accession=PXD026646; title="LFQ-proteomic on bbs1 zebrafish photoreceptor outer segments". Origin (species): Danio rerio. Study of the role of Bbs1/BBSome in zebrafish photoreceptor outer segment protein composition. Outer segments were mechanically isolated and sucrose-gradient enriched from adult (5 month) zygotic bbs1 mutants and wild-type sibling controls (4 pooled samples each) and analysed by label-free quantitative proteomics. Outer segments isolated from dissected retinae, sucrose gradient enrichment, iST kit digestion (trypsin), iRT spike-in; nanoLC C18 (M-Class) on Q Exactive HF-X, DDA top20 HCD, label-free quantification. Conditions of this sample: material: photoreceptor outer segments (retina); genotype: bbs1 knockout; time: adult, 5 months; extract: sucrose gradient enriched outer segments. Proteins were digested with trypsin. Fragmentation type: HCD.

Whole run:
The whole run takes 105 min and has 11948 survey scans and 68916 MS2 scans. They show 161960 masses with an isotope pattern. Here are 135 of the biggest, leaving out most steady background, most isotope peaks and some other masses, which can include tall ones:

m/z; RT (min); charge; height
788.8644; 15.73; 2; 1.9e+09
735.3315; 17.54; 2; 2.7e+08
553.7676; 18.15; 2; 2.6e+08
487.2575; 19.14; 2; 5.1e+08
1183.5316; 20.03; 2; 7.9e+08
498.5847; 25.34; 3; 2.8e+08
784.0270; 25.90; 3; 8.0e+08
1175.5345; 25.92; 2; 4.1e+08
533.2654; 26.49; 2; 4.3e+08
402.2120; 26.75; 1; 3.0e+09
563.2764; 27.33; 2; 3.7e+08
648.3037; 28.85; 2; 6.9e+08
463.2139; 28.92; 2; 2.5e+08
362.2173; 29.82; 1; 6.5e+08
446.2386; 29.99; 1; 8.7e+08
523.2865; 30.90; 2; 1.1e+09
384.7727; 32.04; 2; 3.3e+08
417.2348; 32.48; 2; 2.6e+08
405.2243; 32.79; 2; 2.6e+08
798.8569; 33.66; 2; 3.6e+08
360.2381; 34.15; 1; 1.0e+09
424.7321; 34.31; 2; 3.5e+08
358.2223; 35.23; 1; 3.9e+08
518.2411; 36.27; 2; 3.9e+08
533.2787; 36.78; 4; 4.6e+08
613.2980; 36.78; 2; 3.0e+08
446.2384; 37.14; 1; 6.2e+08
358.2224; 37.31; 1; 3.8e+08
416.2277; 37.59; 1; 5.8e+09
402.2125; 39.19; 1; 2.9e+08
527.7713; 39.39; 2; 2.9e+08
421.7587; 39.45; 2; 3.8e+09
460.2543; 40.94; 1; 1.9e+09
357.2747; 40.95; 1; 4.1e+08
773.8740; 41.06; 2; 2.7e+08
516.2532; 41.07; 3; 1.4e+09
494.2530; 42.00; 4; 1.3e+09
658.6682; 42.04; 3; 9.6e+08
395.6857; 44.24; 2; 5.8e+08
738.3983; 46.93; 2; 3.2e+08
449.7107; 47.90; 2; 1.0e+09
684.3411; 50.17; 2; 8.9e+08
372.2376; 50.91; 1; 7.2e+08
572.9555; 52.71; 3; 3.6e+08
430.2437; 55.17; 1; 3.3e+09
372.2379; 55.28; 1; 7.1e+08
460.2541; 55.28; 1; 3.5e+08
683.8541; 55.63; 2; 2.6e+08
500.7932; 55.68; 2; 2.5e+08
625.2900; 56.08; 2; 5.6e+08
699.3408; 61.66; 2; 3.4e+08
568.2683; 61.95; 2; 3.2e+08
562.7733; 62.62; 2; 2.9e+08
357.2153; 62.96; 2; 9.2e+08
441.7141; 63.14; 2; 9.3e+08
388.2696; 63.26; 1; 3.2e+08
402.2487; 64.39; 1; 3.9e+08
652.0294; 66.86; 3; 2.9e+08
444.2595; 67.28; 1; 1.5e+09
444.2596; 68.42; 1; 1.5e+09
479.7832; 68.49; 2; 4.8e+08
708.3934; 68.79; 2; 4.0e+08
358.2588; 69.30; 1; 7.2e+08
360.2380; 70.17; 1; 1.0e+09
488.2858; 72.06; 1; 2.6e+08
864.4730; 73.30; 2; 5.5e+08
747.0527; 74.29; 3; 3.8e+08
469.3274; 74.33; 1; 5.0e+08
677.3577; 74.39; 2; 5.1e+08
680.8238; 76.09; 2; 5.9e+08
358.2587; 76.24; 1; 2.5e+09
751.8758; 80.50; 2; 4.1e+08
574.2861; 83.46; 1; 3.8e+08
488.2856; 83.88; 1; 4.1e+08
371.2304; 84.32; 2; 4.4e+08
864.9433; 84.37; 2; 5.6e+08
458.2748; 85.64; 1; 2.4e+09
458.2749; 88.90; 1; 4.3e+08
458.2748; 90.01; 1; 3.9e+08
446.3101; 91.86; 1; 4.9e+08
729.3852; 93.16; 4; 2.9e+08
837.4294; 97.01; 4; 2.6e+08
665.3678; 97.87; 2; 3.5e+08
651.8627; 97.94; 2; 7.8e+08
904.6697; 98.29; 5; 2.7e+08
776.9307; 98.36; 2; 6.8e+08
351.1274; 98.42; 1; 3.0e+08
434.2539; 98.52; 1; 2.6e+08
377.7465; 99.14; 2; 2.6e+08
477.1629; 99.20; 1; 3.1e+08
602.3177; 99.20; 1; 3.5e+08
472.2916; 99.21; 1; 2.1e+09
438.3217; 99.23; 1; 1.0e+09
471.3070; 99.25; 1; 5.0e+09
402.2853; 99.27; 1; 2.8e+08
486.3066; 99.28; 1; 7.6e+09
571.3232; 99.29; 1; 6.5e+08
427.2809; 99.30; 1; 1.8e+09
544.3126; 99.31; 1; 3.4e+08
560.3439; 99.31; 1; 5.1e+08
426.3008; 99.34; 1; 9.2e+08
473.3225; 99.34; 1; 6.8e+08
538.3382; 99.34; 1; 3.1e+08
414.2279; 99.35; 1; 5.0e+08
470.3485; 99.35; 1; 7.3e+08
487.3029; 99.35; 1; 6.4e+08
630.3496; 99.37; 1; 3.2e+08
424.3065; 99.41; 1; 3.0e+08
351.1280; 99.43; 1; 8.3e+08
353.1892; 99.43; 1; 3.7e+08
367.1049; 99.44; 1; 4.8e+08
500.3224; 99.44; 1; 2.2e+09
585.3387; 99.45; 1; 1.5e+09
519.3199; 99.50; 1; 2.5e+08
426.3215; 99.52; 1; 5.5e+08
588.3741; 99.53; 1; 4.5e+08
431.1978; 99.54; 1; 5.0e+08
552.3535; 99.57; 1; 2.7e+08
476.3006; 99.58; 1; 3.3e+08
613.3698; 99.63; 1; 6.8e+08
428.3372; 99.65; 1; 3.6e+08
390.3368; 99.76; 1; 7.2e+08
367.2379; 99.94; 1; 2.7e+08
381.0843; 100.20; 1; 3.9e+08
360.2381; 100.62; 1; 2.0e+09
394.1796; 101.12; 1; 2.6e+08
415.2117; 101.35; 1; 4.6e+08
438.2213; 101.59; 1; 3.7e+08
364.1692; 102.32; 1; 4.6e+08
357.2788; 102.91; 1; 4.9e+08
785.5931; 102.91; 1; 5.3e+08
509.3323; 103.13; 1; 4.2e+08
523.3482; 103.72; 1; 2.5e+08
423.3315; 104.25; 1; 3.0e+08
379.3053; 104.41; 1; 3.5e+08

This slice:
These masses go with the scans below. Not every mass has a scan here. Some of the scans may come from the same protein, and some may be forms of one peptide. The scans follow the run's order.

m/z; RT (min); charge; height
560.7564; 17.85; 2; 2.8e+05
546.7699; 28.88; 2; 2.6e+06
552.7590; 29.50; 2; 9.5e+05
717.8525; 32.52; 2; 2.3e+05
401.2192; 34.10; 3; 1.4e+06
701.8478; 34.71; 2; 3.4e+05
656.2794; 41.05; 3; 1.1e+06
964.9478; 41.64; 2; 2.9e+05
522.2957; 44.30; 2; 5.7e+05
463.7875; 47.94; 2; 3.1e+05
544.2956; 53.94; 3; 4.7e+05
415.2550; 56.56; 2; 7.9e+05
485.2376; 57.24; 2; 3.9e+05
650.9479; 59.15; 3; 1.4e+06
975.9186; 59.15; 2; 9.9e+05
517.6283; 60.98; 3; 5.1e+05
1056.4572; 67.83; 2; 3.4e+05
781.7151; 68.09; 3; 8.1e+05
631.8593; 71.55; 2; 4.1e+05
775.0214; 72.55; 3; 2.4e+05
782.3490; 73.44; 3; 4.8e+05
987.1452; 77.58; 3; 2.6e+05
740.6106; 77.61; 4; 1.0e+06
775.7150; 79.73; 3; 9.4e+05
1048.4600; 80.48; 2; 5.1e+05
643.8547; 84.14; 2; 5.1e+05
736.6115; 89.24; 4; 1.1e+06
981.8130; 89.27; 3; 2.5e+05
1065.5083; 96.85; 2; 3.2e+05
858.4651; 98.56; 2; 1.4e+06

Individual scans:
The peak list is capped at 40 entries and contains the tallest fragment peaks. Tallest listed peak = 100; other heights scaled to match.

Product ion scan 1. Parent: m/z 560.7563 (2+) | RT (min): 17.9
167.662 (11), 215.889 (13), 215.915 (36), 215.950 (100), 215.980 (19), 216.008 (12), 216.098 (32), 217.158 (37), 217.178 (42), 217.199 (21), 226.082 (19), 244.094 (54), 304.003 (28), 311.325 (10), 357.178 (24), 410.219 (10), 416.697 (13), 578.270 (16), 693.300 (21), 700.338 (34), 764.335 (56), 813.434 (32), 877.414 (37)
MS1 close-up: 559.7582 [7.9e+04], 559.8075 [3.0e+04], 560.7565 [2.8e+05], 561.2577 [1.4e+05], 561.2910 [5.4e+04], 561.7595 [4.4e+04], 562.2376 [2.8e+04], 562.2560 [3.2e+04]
Labelled peaks:
ion	m/z
y6	764.335
b2	244.094
y7	877.414
y6-CH4SO	700.338
a2	216.098
b3	357.178
y5	693.300
b2-H2O	226.082
y4	578.270
Top hit: NELADM[Oxidation]QQR (confidence 99%)

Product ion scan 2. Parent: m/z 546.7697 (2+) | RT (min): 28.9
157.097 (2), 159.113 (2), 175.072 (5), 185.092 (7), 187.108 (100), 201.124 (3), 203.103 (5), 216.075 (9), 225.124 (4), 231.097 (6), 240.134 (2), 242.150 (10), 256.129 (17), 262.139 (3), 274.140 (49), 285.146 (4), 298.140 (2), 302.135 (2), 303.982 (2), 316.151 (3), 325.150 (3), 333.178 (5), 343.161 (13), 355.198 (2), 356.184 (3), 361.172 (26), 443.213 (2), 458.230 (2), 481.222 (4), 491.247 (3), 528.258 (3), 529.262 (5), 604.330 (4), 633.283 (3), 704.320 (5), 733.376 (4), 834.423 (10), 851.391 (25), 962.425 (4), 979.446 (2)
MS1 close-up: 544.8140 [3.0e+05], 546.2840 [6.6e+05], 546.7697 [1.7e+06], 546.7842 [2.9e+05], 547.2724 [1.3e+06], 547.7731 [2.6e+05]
Labelled peaks:
ion	m/z
y7	851.391
b2	242.150
y6	704.320
y8-H2O++	481.222
b2-NH3	225.124
y8-NH3	962.425
y2	262.139
y5	633.283
y8	979.446
Top hit: IQFANQEDK (confidence 99%)

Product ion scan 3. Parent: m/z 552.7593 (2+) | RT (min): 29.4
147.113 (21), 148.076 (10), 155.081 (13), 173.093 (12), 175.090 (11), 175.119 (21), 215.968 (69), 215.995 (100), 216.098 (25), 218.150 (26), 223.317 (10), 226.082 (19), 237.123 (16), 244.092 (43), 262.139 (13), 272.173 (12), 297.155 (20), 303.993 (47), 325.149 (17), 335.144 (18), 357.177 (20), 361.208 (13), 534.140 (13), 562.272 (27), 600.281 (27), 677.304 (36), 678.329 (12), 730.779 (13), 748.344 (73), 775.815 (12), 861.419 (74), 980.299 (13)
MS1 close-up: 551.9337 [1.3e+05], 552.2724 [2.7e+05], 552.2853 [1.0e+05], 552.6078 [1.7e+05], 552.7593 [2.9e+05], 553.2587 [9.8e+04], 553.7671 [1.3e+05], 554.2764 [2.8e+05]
Compared with scan 1, the neutral mass is about 15.99 Da lighter. Recurring here: scan 1's b2 and b3. Shifted by that mass: scan 1's y4 to 562.272, y5 to 677.304, y6 to 748.344, y7 to 861.419.
Labelled peaks:
ion	m/z
y7	861.419
y6	748.344
b2	244.092
y5	677.304
y4	562.272
a2	216.098
y1	175.119
b3	357.177
b2-H2O	226.082
Top hit: NELADMQQR (confidence 99%)

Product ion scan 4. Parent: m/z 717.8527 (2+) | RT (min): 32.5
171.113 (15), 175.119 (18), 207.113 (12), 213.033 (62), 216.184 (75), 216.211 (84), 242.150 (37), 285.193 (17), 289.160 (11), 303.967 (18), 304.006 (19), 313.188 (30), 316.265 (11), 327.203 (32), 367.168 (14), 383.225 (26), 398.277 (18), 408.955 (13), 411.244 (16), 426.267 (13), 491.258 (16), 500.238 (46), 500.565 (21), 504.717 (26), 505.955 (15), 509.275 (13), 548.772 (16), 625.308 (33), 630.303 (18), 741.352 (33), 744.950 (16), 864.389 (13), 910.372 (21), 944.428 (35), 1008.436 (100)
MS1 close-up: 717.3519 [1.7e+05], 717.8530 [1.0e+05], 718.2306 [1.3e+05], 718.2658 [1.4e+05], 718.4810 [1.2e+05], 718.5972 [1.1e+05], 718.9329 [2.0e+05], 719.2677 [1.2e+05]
Labelled peaks:
ion	m/z
y9	1008.436
b3	242.150
y9-CH4SO	944.428
int. AAAL	327.203
b4	313.188
y9++	504.717
a5	398.277
a4	285.193
b2	171.113
b5	426.267
Top hit: VAAALPGM[Oxidation]ESTQDK at M+1 (confidence 65%)

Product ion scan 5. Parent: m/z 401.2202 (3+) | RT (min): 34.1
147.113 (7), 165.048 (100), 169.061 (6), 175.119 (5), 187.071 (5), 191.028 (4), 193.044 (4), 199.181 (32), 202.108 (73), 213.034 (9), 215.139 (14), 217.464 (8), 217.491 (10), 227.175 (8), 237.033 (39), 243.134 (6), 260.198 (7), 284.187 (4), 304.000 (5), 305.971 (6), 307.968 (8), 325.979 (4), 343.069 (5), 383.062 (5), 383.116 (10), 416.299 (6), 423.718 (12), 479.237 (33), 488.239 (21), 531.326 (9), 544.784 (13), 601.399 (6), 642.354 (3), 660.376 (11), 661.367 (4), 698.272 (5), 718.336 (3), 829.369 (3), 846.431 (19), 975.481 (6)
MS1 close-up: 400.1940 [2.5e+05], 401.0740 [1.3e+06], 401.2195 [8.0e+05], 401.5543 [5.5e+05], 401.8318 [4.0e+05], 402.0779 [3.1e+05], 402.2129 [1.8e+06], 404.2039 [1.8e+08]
Labelled peaks:
ion	m/z
y8-H2O++	479.237
a2	199.181
y8++	488.239
y7	846.431
y9++	544.784
y7++	423.718
y5	660.376
y4	531.326
b2	227.175
y1	147.113
y2	260.198
y3	416.299
y8	975.481
y5-H2O	642.354
Top hit: LLEGEEDRLK (confidence 99%)

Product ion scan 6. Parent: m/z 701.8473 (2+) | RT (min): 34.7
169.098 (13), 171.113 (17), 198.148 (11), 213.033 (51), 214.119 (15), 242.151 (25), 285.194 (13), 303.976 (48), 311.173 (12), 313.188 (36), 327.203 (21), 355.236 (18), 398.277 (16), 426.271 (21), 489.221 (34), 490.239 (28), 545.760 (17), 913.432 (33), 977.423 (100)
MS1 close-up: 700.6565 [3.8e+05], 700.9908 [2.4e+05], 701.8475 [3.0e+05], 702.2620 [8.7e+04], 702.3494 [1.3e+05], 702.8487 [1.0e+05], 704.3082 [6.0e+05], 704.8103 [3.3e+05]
Labelled peaks:
ion	m/z
y9	977.423
b4	313.188
y9++	489.221
y9-CH4SO	913.432
b3	242.151
b5	426.271
int. AAAL	327.203
b2	171.113
y10++	545.760
a5	398.277
int. AAA	214.119
a4	285.194
Top hit: VAAALPGM[Oxidation]DSTPEK (confidence 90%)

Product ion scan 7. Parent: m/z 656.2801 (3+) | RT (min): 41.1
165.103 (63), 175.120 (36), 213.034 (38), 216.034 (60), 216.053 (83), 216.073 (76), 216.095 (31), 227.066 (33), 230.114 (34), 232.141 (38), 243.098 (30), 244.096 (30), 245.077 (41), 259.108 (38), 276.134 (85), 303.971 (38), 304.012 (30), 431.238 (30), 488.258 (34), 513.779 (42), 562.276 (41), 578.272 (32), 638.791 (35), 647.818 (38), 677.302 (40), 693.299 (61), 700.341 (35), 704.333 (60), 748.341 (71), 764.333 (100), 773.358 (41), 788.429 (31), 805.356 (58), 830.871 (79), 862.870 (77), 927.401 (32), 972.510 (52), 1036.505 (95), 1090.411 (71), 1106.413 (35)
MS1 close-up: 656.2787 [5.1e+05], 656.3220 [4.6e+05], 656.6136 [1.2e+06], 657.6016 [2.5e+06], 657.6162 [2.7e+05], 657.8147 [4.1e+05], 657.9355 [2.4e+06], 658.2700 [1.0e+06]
Compared with scan 3, the neutral mass is about 862.31 Da heavier. The peaks in common include that scan's y1, y4, y5 and y6. Shifted by that mass: that scan's b2 to 1106.413 (b9 here).
Labelled peaks:
ion	m/z
y14-CH4SO++	830.871
y14++	862.870
y6	748.341
y11++	704.333
y13++	805.356
y13-CH4SO++	773.358
y4	562.276
y5	677.302
y1	175.120
b9	1106.413
y15++	927.401
b2	243.098
y3	431.238
Top hit: [Acetyl]-AEDSDM[Oxidation]RNELADMQQR (confidence 55%); else [Acetyl]-AEDSDMRNELADM[Oxidation]QQR (confidence 40%)

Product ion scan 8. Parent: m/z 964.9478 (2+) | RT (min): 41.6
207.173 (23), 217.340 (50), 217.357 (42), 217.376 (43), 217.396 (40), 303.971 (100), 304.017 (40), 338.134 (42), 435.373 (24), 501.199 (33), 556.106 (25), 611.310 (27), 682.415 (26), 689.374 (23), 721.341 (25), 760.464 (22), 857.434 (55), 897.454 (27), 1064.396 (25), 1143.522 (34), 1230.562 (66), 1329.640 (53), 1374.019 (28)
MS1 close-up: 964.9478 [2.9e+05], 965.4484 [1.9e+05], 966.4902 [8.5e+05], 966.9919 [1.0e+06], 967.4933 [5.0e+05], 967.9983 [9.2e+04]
Labelled peaks:
ion	m/z
y12	1230.562
y8	857.434
y13	1329.640
b3	338.134
y11	1143.522
b4	501.199
Top hit: SSYYVVSGNDPTAQEPSK (confidence 90%)

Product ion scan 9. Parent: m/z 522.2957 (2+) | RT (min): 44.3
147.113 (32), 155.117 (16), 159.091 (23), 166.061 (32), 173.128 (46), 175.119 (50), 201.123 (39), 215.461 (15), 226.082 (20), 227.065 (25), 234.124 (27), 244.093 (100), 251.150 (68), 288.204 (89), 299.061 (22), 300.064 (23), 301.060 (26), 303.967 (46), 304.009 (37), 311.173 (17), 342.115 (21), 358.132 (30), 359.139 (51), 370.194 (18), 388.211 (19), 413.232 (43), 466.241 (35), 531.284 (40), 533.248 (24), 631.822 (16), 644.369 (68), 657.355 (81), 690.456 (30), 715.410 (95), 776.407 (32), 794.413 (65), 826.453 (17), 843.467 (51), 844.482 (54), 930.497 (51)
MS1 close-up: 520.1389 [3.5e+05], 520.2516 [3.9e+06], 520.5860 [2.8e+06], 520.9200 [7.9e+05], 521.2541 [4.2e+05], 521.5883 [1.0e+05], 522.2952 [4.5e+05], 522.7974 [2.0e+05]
Labelled peaks:
ion	m/z
y6	715.410
y2	288.204
y5	644.369
y7	843.467
y8	930.497
y1	175.119
a2	173.128
y7-H2O++	413.232
y4	531.284
b2	201.123
b3-H2O	311.173
Top hit: LSQALQDLR (confidence 99%)

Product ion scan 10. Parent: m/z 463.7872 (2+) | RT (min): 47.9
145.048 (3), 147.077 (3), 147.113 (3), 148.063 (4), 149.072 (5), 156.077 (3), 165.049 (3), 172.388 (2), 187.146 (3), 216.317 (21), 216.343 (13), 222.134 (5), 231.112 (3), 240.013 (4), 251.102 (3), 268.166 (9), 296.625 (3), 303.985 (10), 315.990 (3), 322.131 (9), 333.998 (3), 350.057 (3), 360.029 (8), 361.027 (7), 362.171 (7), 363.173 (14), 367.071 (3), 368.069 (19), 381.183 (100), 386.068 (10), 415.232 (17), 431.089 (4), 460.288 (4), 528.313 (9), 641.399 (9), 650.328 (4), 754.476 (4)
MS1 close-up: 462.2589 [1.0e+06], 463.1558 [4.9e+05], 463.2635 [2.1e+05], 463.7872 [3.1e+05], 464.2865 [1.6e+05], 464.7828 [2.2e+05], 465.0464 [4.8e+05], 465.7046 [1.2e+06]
Labelled peaks:
ion	m/z
y4	415.232
y6	641.399
y5	528.313
b3-H2O	268.166
y7	754.476
y1	147.113
Top hit: ATILLPNGK (confidence 99%)

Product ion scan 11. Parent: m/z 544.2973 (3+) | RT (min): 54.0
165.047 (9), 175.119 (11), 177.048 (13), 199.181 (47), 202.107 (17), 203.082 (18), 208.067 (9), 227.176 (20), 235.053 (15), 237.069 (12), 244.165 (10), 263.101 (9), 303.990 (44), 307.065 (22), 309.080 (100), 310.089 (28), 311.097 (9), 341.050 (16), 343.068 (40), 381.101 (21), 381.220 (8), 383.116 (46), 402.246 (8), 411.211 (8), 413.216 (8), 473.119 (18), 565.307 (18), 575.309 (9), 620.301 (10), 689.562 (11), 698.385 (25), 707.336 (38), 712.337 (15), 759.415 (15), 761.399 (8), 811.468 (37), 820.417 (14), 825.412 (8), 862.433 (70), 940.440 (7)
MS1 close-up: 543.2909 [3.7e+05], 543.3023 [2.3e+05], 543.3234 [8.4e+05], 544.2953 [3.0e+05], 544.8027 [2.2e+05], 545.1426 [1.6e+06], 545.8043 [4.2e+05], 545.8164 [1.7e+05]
Labelled peaks:
ion	m/z
y6	707.336
b7	811.468
b6	698.385
y7	820.417
y5	620.301
Top hit: IRELEGLLSSDRDK (confidence 90%)

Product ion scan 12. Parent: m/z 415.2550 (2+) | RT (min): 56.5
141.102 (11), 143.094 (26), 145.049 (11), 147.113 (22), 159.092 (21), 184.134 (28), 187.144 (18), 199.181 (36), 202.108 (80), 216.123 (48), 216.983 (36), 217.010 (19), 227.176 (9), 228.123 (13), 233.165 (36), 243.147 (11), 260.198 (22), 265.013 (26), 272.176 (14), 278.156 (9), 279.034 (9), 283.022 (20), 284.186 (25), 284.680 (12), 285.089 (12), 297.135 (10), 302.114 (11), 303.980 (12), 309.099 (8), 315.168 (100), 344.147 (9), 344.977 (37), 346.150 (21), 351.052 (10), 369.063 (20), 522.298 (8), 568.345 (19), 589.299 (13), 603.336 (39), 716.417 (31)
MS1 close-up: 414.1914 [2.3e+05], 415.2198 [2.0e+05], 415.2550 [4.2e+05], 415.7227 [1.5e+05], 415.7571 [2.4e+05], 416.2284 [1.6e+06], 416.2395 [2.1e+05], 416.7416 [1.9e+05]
Labelled peaks:
ion	m/z
y5	603.336
a2	199.181
y6	716.417
y1	147.113
y2	260.198
b2	227.176
Top hit: LLEVDLK (confidence 65%); else ILEVDLK (confidence 25%)

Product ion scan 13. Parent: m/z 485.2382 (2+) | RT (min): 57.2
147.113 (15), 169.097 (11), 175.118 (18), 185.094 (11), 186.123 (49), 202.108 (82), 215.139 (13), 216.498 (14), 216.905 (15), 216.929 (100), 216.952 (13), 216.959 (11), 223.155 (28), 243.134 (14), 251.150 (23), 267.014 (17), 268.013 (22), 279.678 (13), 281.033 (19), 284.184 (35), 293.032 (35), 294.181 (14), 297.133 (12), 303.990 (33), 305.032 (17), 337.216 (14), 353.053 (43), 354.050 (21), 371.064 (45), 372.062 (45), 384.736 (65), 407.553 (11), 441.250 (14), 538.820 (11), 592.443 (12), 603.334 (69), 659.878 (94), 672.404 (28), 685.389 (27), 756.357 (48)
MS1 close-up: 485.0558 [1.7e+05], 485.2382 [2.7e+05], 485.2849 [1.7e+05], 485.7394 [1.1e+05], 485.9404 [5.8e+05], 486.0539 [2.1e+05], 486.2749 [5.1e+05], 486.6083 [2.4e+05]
Labelled peaks:
ion	m/z
a2	186.123
y6	756.357
y1	147.113
y2	294.181
y3	441.250
Top hit: NVDAEFFK (confidence 90%)

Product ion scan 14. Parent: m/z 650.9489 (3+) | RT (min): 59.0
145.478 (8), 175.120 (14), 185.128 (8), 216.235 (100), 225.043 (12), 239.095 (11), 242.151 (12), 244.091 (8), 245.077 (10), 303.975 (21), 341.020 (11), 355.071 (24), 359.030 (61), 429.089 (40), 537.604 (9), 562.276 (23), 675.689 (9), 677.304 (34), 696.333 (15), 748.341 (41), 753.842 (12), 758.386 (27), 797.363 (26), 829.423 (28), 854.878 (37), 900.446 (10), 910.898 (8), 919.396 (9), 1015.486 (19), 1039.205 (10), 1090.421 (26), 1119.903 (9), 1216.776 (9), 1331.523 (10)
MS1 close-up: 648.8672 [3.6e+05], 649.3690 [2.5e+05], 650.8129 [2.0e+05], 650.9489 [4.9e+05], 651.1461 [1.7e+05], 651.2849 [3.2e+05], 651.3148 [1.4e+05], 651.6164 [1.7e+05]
Compared with scan 3, this peptide measures about 846.32 Da heavier. Shared peaks include scan 3's y1, y4, y5 and y6. Moved by the same mass: that scan's b2 to 1090.421 (b9 here).
Labelled peaks:
ion	m/z
y6	748.341
y14++	854.878
y5	677.304
b9	1090.421
y13++	797.363
y4	562.276
y11++	696.333
y1	175.120
y12++	753.842
y15++	919.396
y15-NH3++	910.898
Top hit: [Acetyl]-AEDSDMRNELADMQQR (confidence 99%)

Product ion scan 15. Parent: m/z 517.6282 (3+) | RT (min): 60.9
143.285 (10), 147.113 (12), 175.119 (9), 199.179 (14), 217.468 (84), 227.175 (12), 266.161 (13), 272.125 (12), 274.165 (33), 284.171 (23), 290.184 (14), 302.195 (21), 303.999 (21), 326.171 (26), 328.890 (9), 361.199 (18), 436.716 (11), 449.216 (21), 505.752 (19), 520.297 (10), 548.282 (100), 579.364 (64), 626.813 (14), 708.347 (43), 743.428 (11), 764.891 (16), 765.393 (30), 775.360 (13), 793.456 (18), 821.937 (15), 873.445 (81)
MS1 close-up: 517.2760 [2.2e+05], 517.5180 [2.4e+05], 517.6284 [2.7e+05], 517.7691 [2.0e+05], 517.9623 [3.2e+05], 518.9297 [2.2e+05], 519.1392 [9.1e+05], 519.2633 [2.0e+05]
Labelled peaks:
ion	m/z
b4	548.282
b7	873.445
y5	579.364
int. EVP	326.171
y2	284.171
b3	449.216
y7	793.456
y5++	290.184
y2-H2O	266.161
y1	147.113
Top hit: RYEVPIDVPVVHK (confidence 99%)

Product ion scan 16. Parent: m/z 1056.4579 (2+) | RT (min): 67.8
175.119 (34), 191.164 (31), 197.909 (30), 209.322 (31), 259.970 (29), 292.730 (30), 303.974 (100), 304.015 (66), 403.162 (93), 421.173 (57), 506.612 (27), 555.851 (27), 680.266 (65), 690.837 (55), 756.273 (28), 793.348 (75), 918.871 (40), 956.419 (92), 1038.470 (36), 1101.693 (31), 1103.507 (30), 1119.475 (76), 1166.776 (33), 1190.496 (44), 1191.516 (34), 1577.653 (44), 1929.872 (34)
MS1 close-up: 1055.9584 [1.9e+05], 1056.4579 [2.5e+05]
Labelled peaks:
ion	m/z
b3-H2O	403.162
y7	956.419
y8	1119.475
y6	793.348
y5	680.266
b3	421.173
y9	1190.496
y13	1577.653
y1	175.119
Top hit: EYQLNDSAAYYLNDM[Oxidation]ER at M+1 (confidence 99%)

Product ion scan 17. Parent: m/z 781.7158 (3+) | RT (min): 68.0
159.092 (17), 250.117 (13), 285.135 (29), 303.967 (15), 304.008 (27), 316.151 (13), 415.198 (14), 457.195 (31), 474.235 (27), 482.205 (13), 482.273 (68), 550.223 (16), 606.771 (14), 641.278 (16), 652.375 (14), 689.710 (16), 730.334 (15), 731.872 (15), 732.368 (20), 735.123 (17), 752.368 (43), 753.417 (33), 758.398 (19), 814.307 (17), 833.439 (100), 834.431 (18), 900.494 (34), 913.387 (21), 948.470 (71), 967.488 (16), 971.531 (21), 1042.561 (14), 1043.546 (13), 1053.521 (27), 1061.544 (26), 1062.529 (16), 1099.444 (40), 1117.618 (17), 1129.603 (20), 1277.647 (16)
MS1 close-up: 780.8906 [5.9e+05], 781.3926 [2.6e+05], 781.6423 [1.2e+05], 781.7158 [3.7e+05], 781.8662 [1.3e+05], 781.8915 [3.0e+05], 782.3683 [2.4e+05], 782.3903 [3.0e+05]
Labelled peaks:
ion	m/z
y4	482.273
b10	1099.444
y8	900.494
y7	753.417
b8++	457.195
y9	971.531
b8	913.387
y11	1129.603
b7	814.307
b10++	550.223
b12-H2O++	641.278
y10	1042.561
y6	652.375
b11++	606.771
Top hit: HSDVNM[Oxidation]NVGELSAAFTAVPTHK at M+2 (confidence 90%)

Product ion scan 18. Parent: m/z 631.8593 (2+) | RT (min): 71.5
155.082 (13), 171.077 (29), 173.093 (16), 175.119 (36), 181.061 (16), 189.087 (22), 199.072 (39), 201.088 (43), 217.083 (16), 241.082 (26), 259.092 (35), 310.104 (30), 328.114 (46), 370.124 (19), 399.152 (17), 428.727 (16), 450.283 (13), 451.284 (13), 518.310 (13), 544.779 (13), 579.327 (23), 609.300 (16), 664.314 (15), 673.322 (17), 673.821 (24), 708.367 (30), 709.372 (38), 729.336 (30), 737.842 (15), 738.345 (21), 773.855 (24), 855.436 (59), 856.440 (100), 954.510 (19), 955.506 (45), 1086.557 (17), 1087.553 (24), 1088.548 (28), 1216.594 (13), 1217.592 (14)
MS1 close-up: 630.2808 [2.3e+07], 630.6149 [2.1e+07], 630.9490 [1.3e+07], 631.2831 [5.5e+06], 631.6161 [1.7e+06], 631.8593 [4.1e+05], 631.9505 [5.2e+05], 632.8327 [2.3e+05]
Labelled peaks:
ion	m/z
y1	175.119
y4	518.310
Top hit: LTTTTNLPFVR (confidence 60%)
Further peaks fit a co-eluting peptide: ESEAEEEMVFEEFKR (3+, m/z 630.28): b2 217.083, y3 450.283, y4 579.327, y5 708.367, y6 855.436, y7 954.510

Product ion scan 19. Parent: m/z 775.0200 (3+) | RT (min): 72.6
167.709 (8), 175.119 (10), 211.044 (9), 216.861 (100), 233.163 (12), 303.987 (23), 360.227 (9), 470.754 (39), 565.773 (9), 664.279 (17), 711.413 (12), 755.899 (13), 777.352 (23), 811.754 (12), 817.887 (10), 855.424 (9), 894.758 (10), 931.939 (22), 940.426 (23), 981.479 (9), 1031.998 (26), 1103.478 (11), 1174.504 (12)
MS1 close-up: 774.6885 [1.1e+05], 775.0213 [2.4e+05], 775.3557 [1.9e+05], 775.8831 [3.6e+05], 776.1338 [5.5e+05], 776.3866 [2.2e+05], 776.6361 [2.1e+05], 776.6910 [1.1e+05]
Labelled peaks:
ion	m/z
y6	777.352
y7	940.426
y5	664.279
y9	1174.504
y8	1103.478
y1	175.119
b10-H2O++	565.773
Top hit: AREYQLNDSAAYYLNDMER at M+1 (confidence 90%)

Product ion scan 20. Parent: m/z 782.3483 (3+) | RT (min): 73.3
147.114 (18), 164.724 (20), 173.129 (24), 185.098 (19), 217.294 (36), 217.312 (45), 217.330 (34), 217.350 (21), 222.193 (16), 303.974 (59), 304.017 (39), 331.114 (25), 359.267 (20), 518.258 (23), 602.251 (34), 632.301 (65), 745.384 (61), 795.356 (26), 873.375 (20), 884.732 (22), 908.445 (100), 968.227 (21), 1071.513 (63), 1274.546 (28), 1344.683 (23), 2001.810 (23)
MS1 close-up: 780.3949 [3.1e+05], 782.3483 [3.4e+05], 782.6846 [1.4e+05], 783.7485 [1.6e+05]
Labelled peaks:
ion	m/z
y7	908.445
y5	632.301
y8	1071.513
y6	745.384
b10++	602.251
y4	518.258
b7	873.375
Top hit: SNEYHLEDNTAYYLNDLDR (confidence 90%)

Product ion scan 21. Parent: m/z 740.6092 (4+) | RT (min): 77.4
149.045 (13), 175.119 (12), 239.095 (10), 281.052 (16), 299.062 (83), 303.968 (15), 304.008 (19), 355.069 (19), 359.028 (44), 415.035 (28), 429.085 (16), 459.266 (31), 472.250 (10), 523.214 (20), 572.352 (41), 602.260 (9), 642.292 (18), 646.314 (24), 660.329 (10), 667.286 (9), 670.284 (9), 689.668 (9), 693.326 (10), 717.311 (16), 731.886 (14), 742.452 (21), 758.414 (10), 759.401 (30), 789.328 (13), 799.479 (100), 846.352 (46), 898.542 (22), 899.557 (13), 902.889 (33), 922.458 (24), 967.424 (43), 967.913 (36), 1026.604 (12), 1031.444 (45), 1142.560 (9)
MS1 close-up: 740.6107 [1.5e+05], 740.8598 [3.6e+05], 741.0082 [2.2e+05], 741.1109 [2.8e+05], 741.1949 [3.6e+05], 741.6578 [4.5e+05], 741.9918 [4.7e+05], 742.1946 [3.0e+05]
Labelled peaks:
ion	m/z
y8	799.479
b14++	846.352
b17++	1031.444
b16++	967.424
y5	572.352
b15++	902.889
y4	459.266
y9	898.542
y7	742.452
b13++	789.328
y10	1026.604
y1	175.119
b4	472.250
b15+++	602.260
y20-H2O++	1142.560
b11++	667.286
Top hit: RVTDDARENEM[Oxidation]DENLEQVGGIIGNLR (confidence 90%)

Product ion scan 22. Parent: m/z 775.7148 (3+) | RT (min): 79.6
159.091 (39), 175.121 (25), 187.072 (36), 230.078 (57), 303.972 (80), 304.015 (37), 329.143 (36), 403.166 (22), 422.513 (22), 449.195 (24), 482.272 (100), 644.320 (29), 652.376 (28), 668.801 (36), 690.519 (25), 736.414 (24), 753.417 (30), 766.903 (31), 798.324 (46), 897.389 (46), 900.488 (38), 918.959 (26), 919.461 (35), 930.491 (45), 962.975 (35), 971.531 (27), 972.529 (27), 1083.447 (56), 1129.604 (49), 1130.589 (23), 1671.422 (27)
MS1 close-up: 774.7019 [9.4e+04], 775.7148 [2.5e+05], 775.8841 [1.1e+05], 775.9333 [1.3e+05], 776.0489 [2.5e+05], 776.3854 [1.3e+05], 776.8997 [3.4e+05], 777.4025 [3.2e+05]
Labelled peaks:
ion	m/z
y4	482.272
b10	1083.447
y11	1129.604
b8	897.389
b7	798.324
y8	900.488
b13-H2O++	668.801
int. DVN	329.143
int. GE	187.072
y7	753.417
y6	652.376
y9 isotope	972.529
y9	971.531
b8++	449.195
Top hit: HSDVNMNVGELSAAFTAVPTHK (confidence 90%)

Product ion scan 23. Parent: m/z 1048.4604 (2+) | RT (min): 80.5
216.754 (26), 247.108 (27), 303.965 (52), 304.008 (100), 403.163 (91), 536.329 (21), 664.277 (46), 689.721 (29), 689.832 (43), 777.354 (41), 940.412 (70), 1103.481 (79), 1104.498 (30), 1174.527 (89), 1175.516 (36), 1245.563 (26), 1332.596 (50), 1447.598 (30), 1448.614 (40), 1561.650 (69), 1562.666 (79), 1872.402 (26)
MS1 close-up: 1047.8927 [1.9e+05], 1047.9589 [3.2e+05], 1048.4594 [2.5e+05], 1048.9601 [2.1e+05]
Labelled peaks:
ion	m/z
b3-H2O	403.163
y9	1174.527
y13 isotope	1562.666
y8	1103.481
y7	940.412
y13	1561.650
y11	1332.596
y5	664.277
y6	777.354
y12	1447.598
y10	1245.563
Top hit: EYQLNDSAAYYLNDMER at M+1 (confidence 99%)

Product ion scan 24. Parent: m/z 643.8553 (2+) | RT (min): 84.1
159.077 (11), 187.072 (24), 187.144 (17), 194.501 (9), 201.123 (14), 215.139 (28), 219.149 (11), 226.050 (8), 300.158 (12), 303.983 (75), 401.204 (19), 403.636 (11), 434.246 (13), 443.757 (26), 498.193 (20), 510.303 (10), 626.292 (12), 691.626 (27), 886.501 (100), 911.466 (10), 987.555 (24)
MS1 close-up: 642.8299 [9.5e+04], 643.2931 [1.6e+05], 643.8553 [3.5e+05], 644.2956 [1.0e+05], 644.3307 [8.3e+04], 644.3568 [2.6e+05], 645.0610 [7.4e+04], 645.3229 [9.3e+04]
Labelled peaks:
ion	m/z
y8	886.501
int. IT	215.139
y8++	443.757
y9	987.555
b2	187.072
b4	401.204
int. IT-CO	187.144
y4	434.246
b3	300.158
a2	159.077
Top hit: GEITPELLGVMK (confidence 90%)

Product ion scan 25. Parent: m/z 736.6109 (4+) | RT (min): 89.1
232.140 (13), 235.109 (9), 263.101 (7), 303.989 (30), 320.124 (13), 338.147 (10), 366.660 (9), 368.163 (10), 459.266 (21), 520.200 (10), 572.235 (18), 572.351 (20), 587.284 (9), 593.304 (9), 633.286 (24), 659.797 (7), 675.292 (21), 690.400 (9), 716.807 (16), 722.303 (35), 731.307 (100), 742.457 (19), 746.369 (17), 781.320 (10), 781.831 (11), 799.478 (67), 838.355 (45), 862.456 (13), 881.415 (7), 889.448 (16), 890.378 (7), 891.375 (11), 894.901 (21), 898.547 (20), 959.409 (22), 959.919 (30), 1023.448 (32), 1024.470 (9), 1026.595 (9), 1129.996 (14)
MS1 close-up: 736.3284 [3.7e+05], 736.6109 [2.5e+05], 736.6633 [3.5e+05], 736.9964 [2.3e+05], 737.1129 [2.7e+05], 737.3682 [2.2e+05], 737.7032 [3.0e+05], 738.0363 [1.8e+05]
Against scan 21, the neutral mass is about 15.99 Da lighter. The peaks in common include scan 21's y4, y5, y7, y8, y9 and y10. Moved by the same mass, divided by the ion's charge: scan 21's b13++ to 781.320, b14++ to 838.355, b15++ to 894.901, b16++ to 959.409, b17++ to 1023.448.
Labelled peaks:
ion	m/z
y8	799.478
b14++	838.355
b17++	1023.448
b16++ isotope	959.919
b16++	959.409
b15++	894.901
y4	459.266
y5	572.351
y9	898.547
y7	742.457
b12++	716.807
b20++	1129.996
b13++	781.320
y10	1026.595
b5	587.284
Top hit: RVTDDARENEMDENLEQVGGIIGNLR (confidence 90%)
Further peaks fit a co-eluting peptide: DFGAEILPPDFDGTGPAC[Carbamidomethyl]DGR (3+, m/z 736.33): y2 232.140, b2 263.101, b3 320.124, b5 520.200, b6 633.286, y6 675.292, b7 746.369, y9 890.378

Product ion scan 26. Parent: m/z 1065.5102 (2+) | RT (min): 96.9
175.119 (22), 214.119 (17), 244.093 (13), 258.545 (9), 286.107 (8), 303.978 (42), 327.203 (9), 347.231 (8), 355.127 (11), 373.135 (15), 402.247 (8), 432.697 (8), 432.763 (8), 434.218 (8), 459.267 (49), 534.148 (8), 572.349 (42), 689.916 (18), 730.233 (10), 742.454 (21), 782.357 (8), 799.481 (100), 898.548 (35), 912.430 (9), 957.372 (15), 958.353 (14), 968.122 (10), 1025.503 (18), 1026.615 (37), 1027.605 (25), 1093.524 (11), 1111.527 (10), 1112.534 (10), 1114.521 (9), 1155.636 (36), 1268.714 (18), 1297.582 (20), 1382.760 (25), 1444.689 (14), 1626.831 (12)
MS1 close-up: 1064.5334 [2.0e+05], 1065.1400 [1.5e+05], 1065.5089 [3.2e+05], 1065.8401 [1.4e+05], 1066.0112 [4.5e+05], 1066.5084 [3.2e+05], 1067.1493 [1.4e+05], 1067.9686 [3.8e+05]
Relative to scan 25, the neutral mass is about 813.41 Da lighter. The peaks in common include that scan's y4, y5, y7, y8, y9 and y10.
Labelled peaks:
ion	m/z
y8	799.481
y4	459.267
y5	572.349
y10	1026.615
y11	1155.636
y9	898.548
y13	1382.760
y1	175.119
y7	742.454
y12	1268.714
int. VGG	214.119
b3	373.135
b8-H2O	957.372
b8-NH3	958.353
b2	244.093
y15	1626.831
b3-H2O	355.127
b6-H2O	730.233
int. VGGI	327.203
y3	402.247
Top hit: ENEMDENLEQVGGIIGNLR (confidence 99%)

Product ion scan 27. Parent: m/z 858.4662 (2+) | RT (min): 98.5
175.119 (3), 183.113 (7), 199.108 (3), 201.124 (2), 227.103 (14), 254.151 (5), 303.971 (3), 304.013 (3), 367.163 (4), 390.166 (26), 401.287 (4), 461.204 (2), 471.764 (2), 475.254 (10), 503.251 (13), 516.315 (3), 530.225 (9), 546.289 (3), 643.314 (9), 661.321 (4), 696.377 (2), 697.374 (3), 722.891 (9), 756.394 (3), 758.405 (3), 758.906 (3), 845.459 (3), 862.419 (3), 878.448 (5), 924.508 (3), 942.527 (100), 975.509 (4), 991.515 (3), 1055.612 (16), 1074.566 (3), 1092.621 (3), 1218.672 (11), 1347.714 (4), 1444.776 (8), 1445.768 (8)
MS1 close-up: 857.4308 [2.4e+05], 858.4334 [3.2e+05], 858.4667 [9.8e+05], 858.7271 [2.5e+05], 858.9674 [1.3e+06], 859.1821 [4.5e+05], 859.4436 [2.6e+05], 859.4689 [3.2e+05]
Labelled peaks:
ion	m/z
y8	942.527
int. PEY	390.166
y9	1055.612
int. PE	227.103
int. PEYI	503.251
y10	1218.672
int. YIPT	475.254
b6-H2O	643.314
y12++	722.891
y12 isotope	1445.768
y12	1444.776
b2-H2O	183.113
b3-H2O	254.151
b6	661.321
y3	401.287
y11	1347.714
int. PT	199.108
b7-H2O	756.394
y13++ isotope	758.906
y13++	758.405
y1	175.119
y4	516.315
y8-H2O	924.508
y8++	471.764
b2	201.124
int. APEY	461.204
Top hit: ISAPEYIPTVEDILR (confidence 99%)

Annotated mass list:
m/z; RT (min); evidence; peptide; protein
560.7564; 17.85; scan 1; NELADM[Oxidation]QQR; snap25a
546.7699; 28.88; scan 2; IQFANQEDK; ahcyl1
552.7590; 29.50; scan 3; NELADMQQR; snap25a
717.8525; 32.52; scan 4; VAAALPGM[Oxidation]ESTQDK at M+1 (uncertain); rab6a, if the peptide is right
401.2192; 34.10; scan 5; LLEGEEDRLK; lmnb2
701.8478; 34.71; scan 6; VAAALPGM[Oxidation]DSTPEK; a variant or close relative of rab6a
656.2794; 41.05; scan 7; [Acetyl]-AEDSDM[Oxidation]RNELADMQQR (site uncertain); snap25a
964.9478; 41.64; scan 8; SSYYVVSGNDPTAQEPSK; map1b
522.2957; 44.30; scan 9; LSQALQDLR; lmnb2
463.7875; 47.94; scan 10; ATILLPNGK; map1b
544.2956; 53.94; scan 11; IRELEGLLSSDRDK; lmnb2
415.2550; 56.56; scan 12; LLEVDLK (I or L uncertain); srsf6a
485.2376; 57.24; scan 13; NVDAEFFK; map1b
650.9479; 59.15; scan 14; [Acetyl]-AEDSDMRNELADMQQR; snap25a
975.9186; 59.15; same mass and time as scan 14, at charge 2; [Acetyl]-AEDSDMRNELADMQQR; snap25a
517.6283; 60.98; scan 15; RYEVPIDVPVVHK; gaa2
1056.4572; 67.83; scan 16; EYQLNDSAAYYLNDM[Oxidation]ER at M+1; gnai2a
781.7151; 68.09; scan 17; HSDVNM[Oxidation]NVGELSAAFTAVPTHK at M+2; ahcyl1
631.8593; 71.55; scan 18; LTTTTNLPFVR (uncertain); map1b, if the peptide is right
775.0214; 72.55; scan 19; AREYQLNDSAAYYLNDMER at M+1; gnai2a
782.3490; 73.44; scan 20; SNEYHLEDNTAYYLNDLDR; gnaz
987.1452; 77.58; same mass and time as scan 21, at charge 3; RVTDDARENEM[Oxidation]DENLEQVGGIIGNLR; snap25a
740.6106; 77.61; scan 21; RVTDDARENEM[Oxidation]DENLEQVGGIIGNLR; snap25a
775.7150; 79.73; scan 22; HSDVNMNVGELSAAFTAVPTHK; ahcyl1
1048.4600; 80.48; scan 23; EYQLNDSAAYYLNDMER at M+1; gnai2a
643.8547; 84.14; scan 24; GEITPELLGVMK; gnaz
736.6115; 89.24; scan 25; RVTDDARENEMDENLEQVGGIIGNLR; snap25a
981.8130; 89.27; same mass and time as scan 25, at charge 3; RVTDDARENEMDENLEQVGGIIGNLR; snap25a
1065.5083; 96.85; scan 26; ENEMDENLEQVGGIIGNLR; snap25a
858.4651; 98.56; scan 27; ISAPEYIPTVEDILR; gnaz

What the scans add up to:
- Scans 1, 3, 7, 14, 21, 25 and 26: 4 peptides of Synaptosomal-associated protein 25-A (snap25a, Q5TZ66). These scans cover residues 2-17 and 134-159 of its 204 residues.
- Scans 2, 17 and 22: 2 peptides of S-adenosylhomocysteine hydrolase-like protein 1 isoform 1 (ahcyl1, A0A8N1TYR5). These scans cover residues 38-59 and 64-72 of its 554 residues.
- Scans 5, 9 and 11: 3 peptides of Lamin-B2 (lmnb2, B3DFN3). These scans cover residues 236-244, 315-328 and 374-383 of its 583 residues.
- Scans 8, 10 and 13: 3 peptides of Microtubule-associated protein 1B (map1b, B2ZZ14). These scans cover residues 450-458, 1936-1943 and 1947-1964 of its 2033 residues. Scan 18 may belong here too.
- Scans 16, 19 and 23: 2 peptides of Guanine nucleotide-binding protein G(i) subunit alpha-2 (gnai2a, Q6TNT8). These scans cover residues 144-162 of its 355 residues.
- Scans 20, 24 and 27: 3 peptides of Guanine nucleotide-binding protein G(Z) subunit alpha (gnaz, A0AC58GLT8). These scans cover residues 118-129 and 144-177 of its 355 residues.